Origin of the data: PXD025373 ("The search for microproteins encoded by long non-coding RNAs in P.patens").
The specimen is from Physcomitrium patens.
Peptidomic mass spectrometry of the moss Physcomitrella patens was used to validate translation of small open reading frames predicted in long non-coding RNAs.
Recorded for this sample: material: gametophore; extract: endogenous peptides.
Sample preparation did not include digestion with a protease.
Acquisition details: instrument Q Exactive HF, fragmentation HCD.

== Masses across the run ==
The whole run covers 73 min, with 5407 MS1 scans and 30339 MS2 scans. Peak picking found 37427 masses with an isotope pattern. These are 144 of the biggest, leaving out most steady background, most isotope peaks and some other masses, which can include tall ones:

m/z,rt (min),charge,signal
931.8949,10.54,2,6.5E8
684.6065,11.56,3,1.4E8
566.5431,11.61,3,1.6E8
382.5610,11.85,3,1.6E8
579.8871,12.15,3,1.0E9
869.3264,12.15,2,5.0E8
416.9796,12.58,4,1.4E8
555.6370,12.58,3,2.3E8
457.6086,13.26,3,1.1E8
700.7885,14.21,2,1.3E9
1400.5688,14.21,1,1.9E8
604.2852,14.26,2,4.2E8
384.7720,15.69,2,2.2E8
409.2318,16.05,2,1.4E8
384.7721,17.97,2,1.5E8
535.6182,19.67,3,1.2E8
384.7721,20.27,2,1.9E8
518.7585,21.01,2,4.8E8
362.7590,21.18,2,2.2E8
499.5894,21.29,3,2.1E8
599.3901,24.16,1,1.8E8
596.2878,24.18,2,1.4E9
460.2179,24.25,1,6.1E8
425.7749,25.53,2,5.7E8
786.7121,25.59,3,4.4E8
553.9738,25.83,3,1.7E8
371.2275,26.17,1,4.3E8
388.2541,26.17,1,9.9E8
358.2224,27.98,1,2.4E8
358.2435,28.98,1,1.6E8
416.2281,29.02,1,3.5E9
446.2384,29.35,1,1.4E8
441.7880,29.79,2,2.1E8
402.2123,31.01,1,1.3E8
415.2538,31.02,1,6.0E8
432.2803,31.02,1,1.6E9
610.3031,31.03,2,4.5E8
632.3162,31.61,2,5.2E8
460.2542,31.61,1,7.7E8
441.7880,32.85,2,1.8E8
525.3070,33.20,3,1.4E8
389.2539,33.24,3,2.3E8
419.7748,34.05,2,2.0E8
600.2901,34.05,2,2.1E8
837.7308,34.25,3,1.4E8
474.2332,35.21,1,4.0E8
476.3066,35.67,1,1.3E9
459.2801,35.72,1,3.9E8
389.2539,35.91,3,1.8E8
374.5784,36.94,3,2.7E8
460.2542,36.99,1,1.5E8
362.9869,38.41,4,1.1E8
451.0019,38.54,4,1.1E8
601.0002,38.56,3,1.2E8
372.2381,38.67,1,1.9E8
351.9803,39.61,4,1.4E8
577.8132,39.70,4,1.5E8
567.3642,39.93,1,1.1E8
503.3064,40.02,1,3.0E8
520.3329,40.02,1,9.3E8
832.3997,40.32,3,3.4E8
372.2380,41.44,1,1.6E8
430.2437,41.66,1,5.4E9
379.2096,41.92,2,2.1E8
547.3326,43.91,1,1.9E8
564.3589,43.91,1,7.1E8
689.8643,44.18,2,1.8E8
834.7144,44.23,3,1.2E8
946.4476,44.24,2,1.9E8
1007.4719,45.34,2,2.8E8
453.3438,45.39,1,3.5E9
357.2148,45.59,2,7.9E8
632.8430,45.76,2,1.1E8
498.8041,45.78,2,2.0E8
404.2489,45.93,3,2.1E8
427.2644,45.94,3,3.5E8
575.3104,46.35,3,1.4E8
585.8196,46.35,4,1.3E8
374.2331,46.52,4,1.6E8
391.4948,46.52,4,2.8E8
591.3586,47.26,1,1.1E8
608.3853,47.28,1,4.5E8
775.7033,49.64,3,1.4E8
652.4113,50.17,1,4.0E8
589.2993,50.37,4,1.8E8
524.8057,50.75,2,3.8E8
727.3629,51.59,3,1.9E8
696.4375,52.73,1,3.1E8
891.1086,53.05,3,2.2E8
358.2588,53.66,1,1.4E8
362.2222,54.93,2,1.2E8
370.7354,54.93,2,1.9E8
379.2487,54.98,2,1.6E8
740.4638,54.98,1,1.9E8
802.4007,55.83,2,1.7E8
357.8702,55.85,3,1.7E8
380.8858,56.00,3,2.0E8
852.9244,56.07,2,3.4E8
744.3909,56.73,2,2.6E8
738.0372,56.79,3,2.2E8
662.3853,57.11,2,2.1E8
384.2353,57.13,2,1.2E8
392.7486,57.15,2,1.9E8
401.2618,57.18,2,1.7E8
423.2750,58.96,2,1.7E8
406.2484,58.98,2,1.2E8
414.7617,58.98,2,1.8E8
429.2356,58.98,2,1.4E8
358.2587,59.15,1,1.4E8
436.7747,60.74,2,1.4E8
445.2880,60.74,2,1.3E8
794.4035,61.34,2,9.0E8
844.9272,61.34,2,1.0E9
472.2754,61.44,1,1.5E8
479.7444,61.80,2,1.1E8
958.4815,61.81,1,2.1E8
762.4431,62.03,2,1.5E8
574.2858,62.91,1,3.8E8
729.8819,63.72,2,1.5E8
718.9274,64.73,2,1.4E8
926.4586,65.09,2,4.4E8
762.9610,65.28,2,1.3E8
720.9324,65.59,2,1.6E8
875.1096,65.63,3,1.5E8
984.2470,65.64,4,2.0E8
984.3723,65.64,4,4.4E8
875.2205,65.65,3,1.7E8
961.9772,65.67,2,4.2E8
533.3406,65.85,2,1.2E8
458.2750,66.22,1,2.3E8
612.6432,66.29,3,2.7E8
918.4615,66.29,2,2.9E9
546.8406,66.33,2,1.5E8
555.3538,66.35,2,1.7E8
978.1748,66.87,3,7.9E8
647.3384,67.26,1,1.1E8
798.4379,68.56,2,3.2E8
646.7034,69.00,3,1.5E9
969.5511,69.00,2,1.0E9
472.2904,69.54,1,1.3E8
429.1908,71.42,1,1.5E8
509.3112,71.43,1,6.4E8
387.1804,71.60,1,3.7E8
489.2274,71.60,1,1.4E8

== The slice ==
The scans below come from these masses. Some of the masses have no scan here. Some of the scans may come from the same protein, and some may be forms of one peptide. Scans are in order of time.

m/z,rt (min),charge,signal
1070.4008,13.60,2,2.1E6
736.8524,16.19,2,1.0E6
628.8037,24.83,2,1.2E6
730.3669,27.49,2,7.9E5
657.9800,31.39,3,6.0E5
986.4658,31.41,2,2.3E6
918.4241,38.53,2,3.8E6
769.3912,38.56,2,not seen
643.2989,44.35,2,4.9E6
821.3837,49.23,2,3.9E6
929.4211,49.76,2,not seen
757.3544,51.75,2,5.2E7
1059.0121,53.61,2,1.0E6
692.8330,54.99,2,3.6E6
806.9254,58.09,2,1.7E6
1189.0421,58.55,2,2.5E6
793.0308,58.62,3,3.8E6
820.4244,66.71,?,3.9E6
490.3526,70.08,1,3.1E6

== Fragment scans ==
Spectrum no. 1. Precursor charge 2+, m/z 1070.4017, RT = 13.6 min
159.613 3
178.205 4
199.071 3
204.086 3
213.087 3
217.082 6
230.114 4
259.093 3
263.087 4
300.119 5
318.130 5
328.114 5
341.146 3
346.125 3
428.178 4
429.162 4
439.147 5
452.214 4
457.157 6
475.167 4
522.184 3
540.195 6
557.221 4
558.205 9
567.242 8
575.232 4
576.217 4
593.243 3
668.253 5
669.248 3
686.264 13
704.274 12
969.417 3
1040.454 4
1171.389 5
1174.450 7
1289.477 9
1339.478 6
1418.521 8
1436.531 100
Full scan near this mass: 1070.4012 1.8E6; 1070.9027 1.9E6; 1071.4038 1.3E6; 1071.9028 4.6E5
Candidate peptides: {"EESETQPPAADDSGSSSSDDE": "probable, 90%"}
Peaks accounted for: 1436.531: y15, 686.264: b6-H2O, 704.274: b6, 558.205: b5-H2O, 1418.521: y15-H2O, 567.242: internal PPAADD, 457.157: b4-H2O, 1339.478: y14, 217.082: internal ES, 328.114: b3-H2O, 1171.389: y12, 318.130: a3, 452.214: internal PPAAD, 263.087: y2, 475.167: b4, 557.221: internal PAADDS, 576.217: b5, 1040.454: b10, 230.114: internal TQ, 346.125: b3, 259.093: b2, 199.071: internal ES-H2O, 969.417: b9

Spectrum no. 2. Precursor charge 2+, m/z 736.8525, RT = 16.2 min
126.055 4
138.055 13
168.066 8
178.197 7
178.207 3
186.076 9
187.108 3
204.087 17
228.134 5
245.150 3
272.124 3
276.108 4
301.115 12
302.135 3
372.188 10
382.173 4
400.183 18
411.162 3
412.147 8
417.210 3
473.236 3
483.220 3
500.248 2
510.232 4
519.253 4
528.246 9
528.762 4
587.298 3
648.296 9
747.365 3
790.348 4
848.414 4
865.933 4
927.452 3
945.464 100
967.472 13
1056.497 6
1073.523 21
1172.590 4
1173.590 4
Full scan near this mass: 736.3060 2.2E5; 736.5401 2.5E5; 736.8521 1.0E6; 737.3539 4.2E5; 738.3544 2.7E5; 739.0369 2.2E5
Candidate peptides: {"GAGDVQPTVEQESR": "confident, 99%"}
Peaks accounted for: 945.464: y8, 1073.523: y9, 400.183: b5, 301.115: b4, 372.188: a5, 528.246: b6, 648.296: y5, 1056.497: y9-NH3, 228.134: internal VQ, 1173.590: y10 iso1, 848.414: y7, 519.253: y4, 510.232: b6-H2O, 382.173: b5-H2O, 1172.590: y10, 473.236: y8 2+, 747.365: y6, 272.124: internal GDV, 927.452: y8-H2O, 500.248: a6

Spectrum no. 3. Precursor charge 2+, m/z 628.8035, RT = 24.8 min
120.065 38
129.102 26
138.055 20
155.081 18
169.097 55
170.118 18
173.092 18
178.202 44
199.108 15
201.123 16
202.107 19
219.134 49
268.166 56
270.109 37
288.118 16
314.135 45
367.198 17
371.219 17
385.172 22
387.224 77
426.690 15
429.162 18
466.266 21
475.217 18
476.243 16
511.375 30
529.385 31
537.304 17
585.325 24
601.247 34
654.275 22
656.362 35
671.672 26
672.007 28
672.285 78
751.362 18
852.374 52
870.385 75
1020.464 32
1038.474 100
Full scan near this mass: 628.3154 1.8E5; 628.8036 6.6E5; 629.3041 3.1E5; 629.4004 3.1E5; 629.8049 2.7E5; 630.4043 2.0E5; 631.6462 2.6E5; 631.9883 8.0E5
Candidate peptides: {"ATDPTDAPTPAVT": "confident, 99%"}
Peaks accounted for: 1038.474: b11, 672.285: b7, 387.224: y4, 870.385: b9, 268.166: internal PAV, 169.097: internal AP, 852.374: b9-H2O, 219.134: y2, 314.135: internal TDP, 120.065: y1, 270.109: b3-H2O, 656.362: y7, 601.247: b6, 1020.464: b11-H2O, 585.325: y6, 654.275: b7-H2O, 385.172: b4, 466.266: internal PTPAV, 429.162: internal DPTD, 173.092: b2, 155.081: b2-H2O, 367.198: internal APTP, 288.118: b3, 201.123: y2-H2O, 199.108: internal PT

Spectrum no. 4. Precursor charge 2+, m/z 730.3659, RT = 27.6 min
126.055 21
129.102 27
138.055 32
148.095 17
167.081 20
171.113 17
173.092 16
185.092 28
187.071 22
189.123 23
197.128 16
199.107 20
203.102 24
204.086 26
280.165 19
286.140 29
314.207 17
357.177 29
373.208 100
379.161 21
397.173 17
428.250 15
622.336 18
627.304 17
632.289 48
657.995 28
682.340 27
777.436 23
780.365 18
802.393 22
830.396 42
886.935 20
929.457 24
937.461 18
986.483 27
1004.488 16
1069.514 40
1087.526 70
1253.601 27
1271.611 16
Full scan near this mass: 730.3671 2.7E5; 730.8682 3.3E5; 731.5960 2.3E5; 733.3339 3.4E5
Candidate peptides: {"GEVAVKEESGTPSLG": "confident, 99%"}
Peaks accounted for: 373.208: y4, 1087.526: b11, 1069.514: b11-H2O, 286.140: b3, 357.177: b4, 185.092: internal PS, 986.483: b10, 1253.601: b13-H2O, 929.457: b9, 189.123: y2, 187.071: b2, 167.081: internal PS-H2O, 199.107: internal TP, 171.113: y2-H2O, 627.304: b13-H2O 2+, 1271.611: b13, 1004.488: y10, 428.250: internal AVKE

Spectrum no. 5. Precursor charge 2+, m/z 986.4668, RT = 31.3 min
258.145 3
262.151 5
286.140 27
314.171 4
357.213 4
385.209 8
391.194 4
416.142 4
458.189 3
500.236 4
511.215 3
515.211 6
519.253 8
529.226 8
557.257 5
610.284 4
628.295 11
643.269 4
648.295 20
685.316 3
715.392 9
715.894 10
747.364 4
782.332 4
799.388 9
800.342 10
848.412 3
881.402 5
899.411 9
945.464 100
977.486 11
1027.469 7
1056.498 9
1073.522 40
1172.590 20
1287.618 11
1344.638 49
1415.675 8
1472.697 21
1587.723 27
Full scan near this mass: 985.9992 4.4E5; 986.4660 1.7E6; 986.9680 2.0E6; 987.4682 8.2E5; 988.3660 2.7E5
Compared with scan 2, the neutral mass is about 499.23 Da heavier. The peaks in common include that scan's y4, y5, y6, y7, y8, y9 and y10. Shifted by that mass: that scan's b4 to 800.342 (b9 here), b5 to 899.411 (b10 here), b6 to 1027.469 (b11 here).
Candidate peptides: {"ADVVDGAGDVQPTVEQESR": "confident, 99%"}
Peaks accounted for: 945.464: y8, 1344.638: y12, 1073.522: y9, 1587.723: y15, 286.140: b3, 1472.697: y14, 1172.590: y10, 648.295: y5, 628.295: b7, 1287.618: y11, 800.342: b9, 899.411: b10, 1056.498: y9-NH3, 1415.675: y13, 519.253: y4, 385.209: b4, 1027.469: b11, 881.402: b10-H2O, 262.151: y2, 557.257: b6, 357.213: a4, 747.364: y6, 500.236: b5, 610.284: b7-H2O, 782.332: b9-H2O, 391.194: y3, 314.171: internal DVV, 685.316: b8, 258.145: a3, 848.412: y7

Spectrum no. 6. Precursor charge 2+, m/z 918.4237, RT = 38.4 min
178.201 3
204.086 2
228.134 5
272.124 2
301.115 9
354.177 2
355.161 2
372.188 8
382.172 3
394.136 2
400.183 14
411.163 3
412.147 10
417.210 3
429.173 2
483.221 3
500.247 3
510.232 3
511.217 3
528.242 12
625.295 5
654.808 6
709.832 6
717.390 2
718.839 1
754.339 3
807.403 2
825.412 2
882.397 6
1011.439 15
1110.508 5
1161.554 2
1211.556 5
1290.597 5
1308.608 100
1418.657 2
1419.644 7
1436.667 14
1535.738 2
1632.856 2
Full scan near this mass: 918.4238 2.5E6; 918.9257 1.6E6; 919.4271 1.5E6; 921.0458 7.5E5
Against scan 2, the neutral mass is about 363.14 Da heavier. Shared peaks include that scan's b4, b5 and b6. Moved by the same mass, divided by the ion's charge: scan 2's y4 to 882.397 (y7 here), y5 to 1011.439 (y8 here), y6 to 1110.508 (y9 here), y8 to 1308.608 (y11 here), y8 2+ to 654.808 (y11 2+ here).
Candidate peptides: {"GAGDVQPTVEQESRSFE": "confident, 99%"}
Peaks accounted for: 1308.608: y11, 1011.439: y8, 400.183: b5, 1436.667: y12, 528.242: b6, 301.115: b4, 372.188: a5, 1419.644: y12-NH3, 709.832: y12-H2O 2+, 654.808: y11 2+, 882.397: y7, 625.295: b7, 1110.508: y9, 228.134: internal VQ, 1211.556: b12, 1290.597: y11-H2O, 510.232: b6-H2O, 382.172: b5-H2O, 500.247: a6, 754.339: y6, 511.217: b6-NH3, 825.412: b9, 1418.657: y12-H2O, 807.403: b9-H2O, 272.124: internal GDV, 1535.738: y13, 718.839: y12 2+

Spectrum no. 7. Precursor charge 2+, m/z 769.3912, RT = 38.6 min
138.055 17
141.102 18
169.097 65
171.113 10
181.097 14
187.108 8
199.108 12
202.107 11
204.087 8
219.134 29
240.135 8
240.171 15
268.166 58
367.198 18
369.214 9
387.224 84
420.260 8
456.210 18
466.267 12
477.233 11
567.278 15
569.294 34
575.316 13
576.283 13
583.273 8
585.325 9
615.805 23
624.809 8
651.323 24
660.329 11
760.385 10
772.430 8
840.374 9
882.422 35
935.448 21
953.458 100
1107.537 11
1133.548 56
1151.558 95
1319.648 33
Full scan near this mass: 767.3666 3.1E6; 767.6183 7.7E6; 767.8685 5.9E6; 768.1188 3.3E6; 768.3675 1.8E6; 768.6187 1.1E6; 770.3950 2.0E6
Compared with scan 3, this peptide measures about 281.18 Da heavier. Shared peaks include scan 3's y2, y4 and y6. Moved by the same mass: scan 3's b3 to 569.294 (b6 here), b6 to 882.422 (b9 here), b7 to 953.458 (b10 here), b9 to 1151.558 (b12 here), b11 to 1319.648 (b14 here).
Candidate peptides: {"LPAATDPTDAPTPAVT": "probable, 90%"}
Peaks accounted for: 953.458: b10, 1151.558: b12, 387.224: y4, 169.097: internal PA, 268.166: internal PAV, 1133.548: b12-H2O, 882.422: b9, 569.294: b6, 1319.648: b14, 219.134: y2, 935.448: b10-H2O, 367.198: internal APTP, 141.102: internal PA-CO, 456.210: internal PAATD, 181.097: internal PT-H2O, 466.267: internal PTPAV, 199.108: internal PT, 171.113: internal AV, 760.385: precursor-H2O 2+, 585.325: y6, 369.214: y4-H2O, 583.273: internal PTDAPT, 240.135: internal PAA

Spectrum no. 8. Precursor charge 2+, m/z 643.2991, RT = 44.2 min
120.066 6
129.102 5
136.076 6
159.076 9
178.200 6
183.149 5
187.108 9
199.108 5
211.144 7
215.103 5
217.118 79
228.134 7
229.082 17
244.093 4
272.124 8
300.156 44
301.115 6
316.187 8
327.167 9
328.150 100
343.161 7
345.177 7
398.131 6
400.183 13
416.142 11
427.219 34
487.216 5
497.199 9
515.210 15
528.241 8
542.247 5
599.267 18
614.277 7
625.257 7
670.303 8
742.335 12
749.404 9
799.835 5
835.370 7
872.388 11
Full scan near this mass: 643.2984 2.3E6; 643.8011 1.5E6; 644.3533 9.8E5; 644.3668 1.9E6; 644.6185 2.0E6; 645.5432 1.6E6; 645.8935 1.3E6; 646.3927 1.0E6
Candidate peptides: {"(+42.01)-ADVVDGAGDVQPT": "confident, 99%"}
Peaks accounted for: 328.150: b3, 217.118: y2, 300.156: a3, 427.219: b4, 599.267: b6, 229.082: b2, 400.183: internal GDVQ, 327.167: y3-H2O, 187.108: internal DV-CO, 670.303: b7, 272.124: internal VDG, 228.134: internal VQ, 343.161: internal DVQ, 345.177: y3, 120.066: y1, 301.115: internal DGAG, 215.103: internal DV, 199.108: y2-H2O, 542.247: b5, 244.093: internal DGA

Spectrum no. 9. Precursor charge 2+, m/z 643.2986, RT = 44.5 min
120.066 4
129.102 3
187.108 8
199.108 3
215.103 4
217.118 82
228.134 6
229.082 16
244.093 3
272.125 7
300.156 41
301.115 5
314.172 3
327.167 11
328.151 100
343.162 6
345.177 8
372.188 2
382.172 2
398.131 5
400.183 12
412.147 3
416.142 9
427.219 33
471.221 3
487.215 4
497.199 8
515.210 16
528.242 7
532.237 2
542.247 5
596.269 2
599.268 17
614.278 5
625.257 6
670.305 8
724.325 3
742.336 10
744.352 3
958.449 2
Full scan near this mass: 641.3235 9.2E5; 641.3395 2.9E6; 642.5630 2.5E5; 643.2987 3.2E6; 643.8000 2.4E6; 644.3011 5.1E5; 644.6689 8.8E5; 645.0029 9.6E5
Same precursor as scan 8 and at about the same time. The peaks in common include scan 8's b3, b4, b5, b6, b7, y1, y2 and y3.
Candidate peptides: {"(+42.01)-ADVVDGAGDVQPT": "confident, 99%"}
Peaks accounted for: 328.151: b3, 217.118: y2, 300.156: a3, 427.219: b4, 599.268: b6, 229.082: b2, 400.183: internal GDVQ, 327.167: y3-H2O, 670.305: b7, 345.177: y3, 187.108: internal DV-CO, 272.125: internal VDG, 228.134: internal VQ, 343.162: internal DVQ, 542.247: b5, 301.115: internal DGAG, 120.066: y1, 215.103: internal DV, 314.172: internal DVV, 199.108: y2-H2O, 744.352: y8, 244.093: internal DGA, 958.449: y10

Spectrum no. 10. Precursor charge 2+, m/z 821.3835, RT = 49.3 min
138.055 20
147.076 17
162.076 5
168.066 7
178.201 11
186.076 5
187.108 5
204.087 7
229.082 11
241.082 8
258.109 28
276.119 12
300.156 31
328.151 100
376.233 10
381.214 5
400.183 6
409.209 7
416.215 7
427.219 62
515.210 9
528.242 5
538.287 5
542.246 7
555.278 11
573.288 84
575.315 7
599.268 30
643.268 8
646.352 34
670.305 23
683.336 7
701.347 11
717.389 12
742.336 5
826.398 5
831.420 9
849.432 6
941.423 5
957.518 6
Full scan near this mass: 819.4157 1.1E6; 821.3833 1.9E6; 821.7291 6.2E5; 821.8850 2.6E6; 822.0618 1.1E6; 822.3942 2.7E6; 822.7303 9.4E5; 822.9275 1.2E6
Against scan 8, the neutral mass is about 356.17 Da heavier. Shared peaks include that scan's b2, b3, b4, b5, b6 and b7. Shifted by that mass: scan 8's y2 to 573.288 (y5 here), y3 to 701.347 (y6 here).
Candidate peptides: {"(+42.01)-ADVVDGAGDVQPTVEQ": "confident, 99%"}
Peaks accounted for: 328.151: b3, 573.288: y5, 427.219: b4, 300.156: a3, 599.268: b6, 258.109: y2-H2O, 670.305: b7, 147.076: y1, 276.119: y2, 555.278: y5-H2O, 229.082: b2, 701.347: y6, 683.336: y6-H2O, 409.209: b4-H2O, 542.246: b5, 400.183: internal GDVQ, 941.423: b10

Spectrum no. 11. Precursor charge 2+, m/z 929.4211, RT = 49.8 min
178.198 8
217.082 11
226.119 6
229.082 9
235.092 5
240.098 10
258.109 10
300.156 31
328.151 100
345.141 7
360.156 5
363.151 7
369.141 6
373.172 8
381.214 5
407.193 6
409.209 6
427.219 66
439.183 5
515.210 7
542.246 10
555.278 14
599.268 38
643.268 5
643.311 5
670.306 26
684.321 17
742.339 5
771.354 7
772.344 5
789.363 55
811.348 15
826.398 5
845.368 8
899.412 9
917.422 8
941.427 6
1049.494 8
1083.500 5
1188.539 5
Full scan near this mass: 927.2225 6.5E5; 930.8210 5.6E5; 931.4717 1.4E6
Compared with scan 10, this peptide measures about 216.08 Da heavier. Recurring here: that scan's b2, b3, b4, b5, b6, b7 and b10. Shifted by that mass: scan 10's y1 to 363.151 (y3 here), y5 to 789.363 (y7 here), y6 to 917.422 (y8 here).
Candidate peptides: {"(+42.01)-ADVVDGAGDVQPTVEQES": "confident, 99%"}
Peaks accounted for: 328.151: b3, 427.219: b4, 789.363: y7, 599.268: b6, 300.156: a3, 670.306: b7, 684.321: internal PTVEQE, 555.278: internal PTVEQ, 217.082: y2-H2O, 258.109: internal EQ, 240.098: internal EQ-H2O, 542.246: b5, 229.082: b2, 899.412: y8-H2O, 917.422: y8, 345.141: y3-H2O, 363.151: y3, 771.354: y7-H2O, 409.209: b4-H2O, 226.119: internal QP, 941.427: b10, 772.344: y7-NH3, 1188.539: y11, 235.092: y2

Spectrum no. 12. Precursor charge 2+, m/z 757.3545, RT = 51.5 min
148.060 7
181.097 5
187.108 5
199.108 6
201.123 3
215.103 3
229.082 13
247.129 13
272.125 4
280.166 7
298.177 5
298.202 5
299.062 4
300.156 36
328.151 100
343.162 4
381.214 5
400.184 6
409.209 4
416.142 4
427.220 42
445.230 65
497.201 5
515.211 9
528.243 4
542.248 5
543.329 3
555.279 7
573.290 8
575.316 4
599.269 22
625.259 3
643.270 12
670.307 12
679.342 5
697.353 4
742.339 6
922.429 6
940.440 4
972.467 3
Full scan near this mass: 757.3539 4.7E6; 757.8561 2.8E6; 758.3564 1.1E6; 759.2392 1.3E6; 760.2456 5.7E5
Relative to scan 10, the neutral mass is about 128.06 Da lighter. Shared peaks include that scan's b2, b3, b4, b5, b6 and b7. Moved by the same mass: scan 10's y2 to 148.060 (y1 here), y5 to 445.230 (y4 here), y6 to 573.290 (y5 here).
Candidate peptides: {"(+42.01)-ADVVDGAGDVQPTVE": "confident, 99%"}
Peaks accounted for: 328.151: b3, 445.230: y4, 427.220: b4, 300.156: a3, 599.269: b6, 229.082: b2, 247.129: y2, 670.307: b7, 573.290: y5, 280.166: internal PTV-H2O, 555.279: y5-H2O, 148.060: y1, 400.184: internal GDVQ, 199.108: internal PT, 542.248: b5, 187.108: internal DV-CO, 298.177: internal PTV, 181.097: internal PT-H2O, 409.209: b4-H2O, 343.162: internal DVQ, 272.125: internal VDG, 215.103: internal DV, 972.467: y10, 201.123: internal TV

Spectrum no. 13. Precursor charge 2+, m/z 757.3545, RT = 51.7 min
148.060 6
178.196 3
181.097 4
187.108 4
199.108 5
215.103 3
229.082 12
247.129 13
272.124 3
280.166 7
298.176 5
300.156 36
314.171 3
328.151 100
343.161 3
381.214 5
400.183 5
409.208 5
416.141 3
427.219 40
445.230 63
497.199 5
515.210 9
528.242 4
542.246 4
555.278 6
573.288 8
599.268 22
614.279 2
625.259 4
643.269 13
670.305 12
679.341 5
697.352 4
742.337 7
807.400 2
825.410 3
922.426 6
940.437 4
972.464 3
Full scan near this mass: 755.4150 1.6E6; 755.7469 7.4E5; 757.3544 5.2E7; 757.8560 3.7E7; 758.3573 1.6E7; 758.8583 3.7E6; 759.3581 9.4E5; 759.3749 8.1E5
Same precursor as scan 12 and at about the same time. The peaks in common include that scan's b5, b6, b7, y1, y2, y4, y5 and y10.
Candidate peptides: {"(+42.01)-ADVVDGAGDVQPTVE": "confident, 99%"}
Peaks accounted for: 328.151: b3, 445.230: y4, 427.219: b4, 300.156: a3, 599.268: b6, 247.129: y2, 229.082: b2, 670.305: b7, 573.288: y5, 280.166: internal PTV-H2O, 148.060: y1, 555.278: y5-H2O, 199.108: internal PT, 298.176: internal PTV, 400.183: internal GDVQ, 409.208: b4-H2O, 187.108: internal DV-CO, 542.246: b5, 181.097: internal PT-H2O, 343.161: internal DVQ, 272.124: internal VDG, 314.171: internal DVV, 972.464: y10, 215.103: internal DV

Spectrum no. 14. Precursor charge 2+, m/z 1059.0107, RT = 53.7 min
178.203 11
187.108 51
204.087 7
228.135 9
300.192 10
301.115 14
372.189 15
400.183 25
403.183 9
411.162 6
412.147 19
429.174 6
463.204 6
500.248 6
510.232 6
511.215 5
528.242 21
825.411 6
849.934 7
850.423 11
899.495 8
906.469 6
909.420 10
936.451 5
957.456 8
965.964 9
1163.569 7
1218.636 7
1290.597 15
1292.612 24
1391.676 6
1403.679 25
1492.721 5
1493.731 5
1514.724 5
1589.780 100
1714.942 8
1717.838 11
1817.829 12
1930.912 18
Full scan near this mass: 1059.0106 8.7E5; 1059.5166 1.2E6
Relative to scan 6, this peptide measures about 281.17 Da heavier. The peaks in common include that scan's b4, b5, b6 and b9. Shifted by that mass: that scan's y7 to 1163.569 (y10 here), y8 to 1292.612 (y11 here), y9 to 1391.676 (y12 here), y11 to 1589.780 (y14 here), y12 to 1717.838 (y15 here).
Candidate peptides: {"GAGDVQPTVEQESRSFELPA": "confident, 99%"}
Peaks accounted for: 1589.780: y14, 187.108: y2, 400.183: b5, 1292.612: y11, 528.242: b6, 1930.912: b18, 372.189: a5, 301.115: b4, 1817.829: b17, 850.423: y15-H2O 2+, 1717.838: y15, 300.192: y3, 909.420: b17 2+, 228.135: internal VQ, 965.964: b18 2+, 957.456: b18-NH3 2+, 1163.569: y10, 825.411: b9, 510.232: b6-H2O, 906.469: y8, 1391.676: y12, 500.248: a6, 511.215: b6-NH3, 936.451: b10-H2O, 1493.731: y13 iso1, 1492.721: y13

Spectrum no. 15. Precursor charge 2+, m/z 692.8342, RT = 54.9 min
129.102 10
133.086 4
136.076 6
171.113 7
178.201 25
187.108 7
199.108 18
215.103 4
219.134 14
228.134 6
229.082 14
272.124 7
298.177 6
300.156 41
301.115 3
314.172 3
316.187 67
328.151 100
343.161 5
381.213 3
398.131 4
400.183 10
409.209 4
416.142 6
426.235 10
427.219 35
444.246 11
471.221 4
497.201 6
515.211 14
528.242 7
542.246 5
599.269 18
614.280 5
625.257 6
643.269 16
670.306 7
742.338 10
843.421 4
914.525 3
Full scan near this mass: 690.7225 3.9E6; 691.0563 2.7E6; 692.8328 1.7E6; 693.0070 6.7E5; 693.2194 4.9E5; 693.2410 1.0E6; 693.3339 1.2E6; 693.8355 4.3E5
Against scan 8, the neutral mass is about 99.07 Da heavier. Shared peaks include scan 8's b2, b3, b4, b5, b6 and b7. Shifted by that mass: scan 8's y1 to 219.134 (y2 here), y2 to 316.187 (y3 here), y3 to 444.246 (y4 here).
Candidate peptides: {"(+42.01)-ADVVDGAGDVQPTV": "confident, 99%"}
Peaks accounted for: 328.151: b3, 316.187: y3, 300.156: a3, 427.219: b4, 599.269: b6, 199.108: internal PT, 219.134: y2, 229.082: b2, 444.246: y4, 426.235: y4-H2O, 400.183: internal GDVQ, 670.306: b7, 187.108: internal DV-CO, 272.124: internal VDG, 171.113: internal PT-CO, 298.177: y3-H2O, 228.134: internal VQ, 343.161: internal DVQ, 542.246: b5, 215.103: internal DV, 843.421: y9, 409.209: b4-H2O, 301.115: internal DGAG, 314.172: internal DVV

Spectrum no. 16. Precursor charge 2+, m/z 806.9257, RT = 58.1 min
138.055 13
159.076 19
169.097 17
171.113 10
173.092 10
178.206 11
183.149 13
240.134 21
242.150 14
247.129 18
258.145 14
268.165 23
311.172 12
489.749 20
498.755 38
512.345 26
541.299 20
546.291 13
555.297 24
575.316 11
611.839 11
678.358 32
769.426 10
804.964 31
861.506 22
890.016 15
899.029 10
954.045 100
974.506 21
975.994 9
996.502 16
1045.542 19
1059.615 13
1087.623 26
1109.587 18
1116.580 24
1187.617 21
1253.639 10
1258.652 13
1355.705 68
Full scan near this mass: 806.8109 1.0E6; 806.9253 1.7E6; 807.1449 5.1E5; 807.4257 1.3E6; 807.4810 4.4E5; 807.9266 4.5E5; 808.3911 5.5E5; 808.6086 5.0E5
Candidate peptides: {"SAVPAAAAGRWNTLLD": "confident, 99%"}
Peaks accounted for: 1355.705: y13, 678.358: y13 2+, 1116.580: y10, 268.165: internal AVP, 1187.617: y11, 974.506: y8, 240.134: b3-H2O, 159.076: b2, 1045.542: y9, 247.129: y2, 258.145: b3, 1258.652: y12, 311.172: internal PAAA, 1253.639: b13

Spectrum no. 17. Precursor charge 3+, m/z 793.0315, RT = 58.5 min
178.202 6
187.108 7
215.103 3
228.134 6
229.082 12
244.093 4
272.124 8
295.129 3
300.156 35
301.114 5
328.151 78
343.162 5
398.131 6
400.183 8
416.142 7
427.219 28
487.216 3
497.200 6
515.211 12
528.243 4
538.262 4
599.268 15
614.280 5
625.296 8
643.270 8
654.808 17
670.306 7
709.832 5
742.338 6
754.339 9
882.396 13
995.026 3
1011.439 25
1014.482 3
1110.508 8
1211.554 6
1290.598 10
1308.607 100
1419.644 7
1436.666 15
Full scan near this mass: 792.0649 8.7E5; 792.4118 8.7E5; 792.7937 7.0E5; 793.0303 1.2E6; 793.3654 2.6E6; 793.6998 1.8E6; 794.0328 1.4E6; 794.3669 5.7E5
Compared with scan 11, this peptide measures about 519.25 Da heavier. Recurring here: scan 11's b2, b3, b4, b6 and b7. Shifted by that mass: scan 11's y2 to 754.339 (y6 here), y3 to 882.396 (y7 here), y7 to 1308.607 (y11 here), y8 to 1436.666 (y12 here).
Candidate peptides: {"(+42.01)-ADVVDGAGDVQPTVEQESRSFE": "confident, 99%"}
Peaks accounted for: 1308.607: y11, 328.151: b3, 300.156: a3, 427.219: b4, 1011.439: y8, 654.808: y11 2+, 599.268: b6, 1436.666: y12, 882.396: y7, 229.082: b2, 1290.598: y11-H2O, 754.339: y6, 625.296: y5, 1110.508: y9, 400.183: internal GDVQ, 272.124: internal VDG, 670.306: b7, 187.108: internal DV-CO, 1419.644: y12-NH3, 1211.554: y10, 228.134: internal VQ, 709.832: y12-H2O 2+, 343.162: internal DVQ, 301.114: internal DGAG, 244.093: internal DGA, 538.262: y4, 295.129: y2, 215.103: internal DV

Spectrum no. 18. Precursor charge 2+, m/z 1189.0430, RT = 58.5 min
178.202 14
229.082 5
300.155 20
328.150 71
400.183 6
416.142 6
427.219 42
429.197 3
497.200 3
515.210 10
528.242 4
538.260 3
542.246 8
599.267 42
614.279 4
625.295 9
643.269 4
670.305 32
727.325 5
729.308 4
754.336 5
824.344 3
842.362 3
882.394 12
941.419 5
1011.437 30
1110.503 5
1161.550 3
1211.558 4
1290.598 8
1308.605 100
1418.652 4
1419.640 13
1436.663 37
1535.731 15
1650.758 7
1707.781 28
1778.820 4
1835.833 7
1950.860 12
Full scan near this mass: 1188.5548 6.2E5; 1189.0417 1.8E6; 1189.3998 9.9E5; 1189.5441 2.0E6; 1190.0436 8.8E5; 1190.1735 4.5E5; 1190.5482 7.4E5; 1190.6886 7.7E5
Same neutral mass as scan 17, in a different charge state and at about the same time. Shared peaks include that scan's y5, y6, y7, y8, y9, y10, y11 and y12.
Candidate peptides: {"(+42.01)-ADVVDGAGDVQPTVEQESRSFE": "confident, 99%"}
Peaks accounted for: 1308.605: y11, 328.150: b3, 427.219: b4, 599.267: b6, 1436.663: y12, 670.305: b7, 1011.437: y8, 1707.781: y15, 300.155: a3, 1535.731: y13, 1419.640: y12-NH3, 1950.860: y18, 882.394: y7, 625.295: y5, 542.246: b5, 1290.598: y11-H2O, 1835.833: y17, 1650.758: y14, 400.183: internal GDVQ, 1110.503: y9, 754.336: y6, 941.419: b10, 727.325: b8, 229.082: b2, 1211.558: y10, 1418.652: y12-H2O, 1778.820: y16, 538.260: y4, 824.344: b9-H2O, 429.197: internal DVVD

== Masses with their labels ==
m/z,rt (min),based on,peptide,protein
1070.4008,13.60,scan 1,EESETQPPAADDSGSSSSDDE,Uncharacterized protein (A0A2K1KEL5)
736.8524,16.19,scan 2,GAGDVQPTVEQESR,Uncharacterized protein (A0A2K1KEL5)
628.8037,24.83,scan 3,ATDPTDAPTPAVT,Uncharacterized protein (A0A2K1KEL5)
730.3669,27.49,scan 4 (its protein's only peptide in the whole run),GEVAVKEESGTPSLG,peptidylprolyl isomerase (A0A7I4A568) (rests on one peptide)
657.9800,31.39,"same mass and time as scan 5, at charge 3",ADVVDGAGDVQPTVEQESR,Uncharacterized protein (A0A2K1KEL5)
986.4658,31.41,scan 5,ADVVDGAGDVQPTVEQESR,Uncharacterized protein (A0A2K1KEL5)
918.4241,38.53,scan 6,GAGDVQPTVEQESRSFE,Uncharacterized protein (A0A2K1KEL5)
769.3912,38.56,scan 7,LPAATDPTDAPTPAVT,Uncharacterized protein (A0A2K1KEL5)
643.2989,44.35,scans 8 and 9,(+42.01)-ADVVDGAGDVQPT,Uncharacterized protein (A0A2K1KEL5)
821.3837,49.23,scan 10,(+42.01)-ADVVDGAGDVQPTVEQ,Uncharacterized protein (A0A2K1KEL5)
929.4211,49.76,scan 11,(+42.01)-ADVVDGAGDVQPTVEQES,Uncharacterized protein (A0A2K1KEL5)
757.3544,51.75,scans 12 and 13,(+42.01)-ADVVDGAGDVQPTVE,Uncharacterized protein (A0A2K1KEL5)
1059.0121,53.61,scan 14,GAGDVQPTVEQESRSFELPA,Uncharacterized protein (A0A2K1KEL5)
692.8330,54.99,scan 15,(+42.01)-ADVVDGAGDVQPTV,Uncharacterized protein (A0A2K1KEL5)
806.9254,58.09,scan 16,SAVPAAAAGRWNTLLD,Uncharacterized protein (A0A2K1KEL5)
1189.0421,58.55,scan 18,(+42.01)-ADVVDGAGDVQPTVEQESRSFE,Uncharacterized protein (A0A2K1KEL5)
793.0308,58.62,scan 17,(+42.01)-ADVVDGAGDVQPTVEQESRSFE,Uncharacterized protein (A0A2K1KEL5)
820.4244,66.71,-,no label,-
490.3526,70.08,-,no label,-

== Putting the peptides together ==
- Scans 1, 2, 3, 5, 6, 7, 8, 9, 10, 11, 12, 13, 14, 15, 16, 17 and 18: 14 peptides of Uncharacterized protein (LOC112283890, A0A2K1KEL5). These scans cover residues 2-60 and 81-96 of its 210 residues.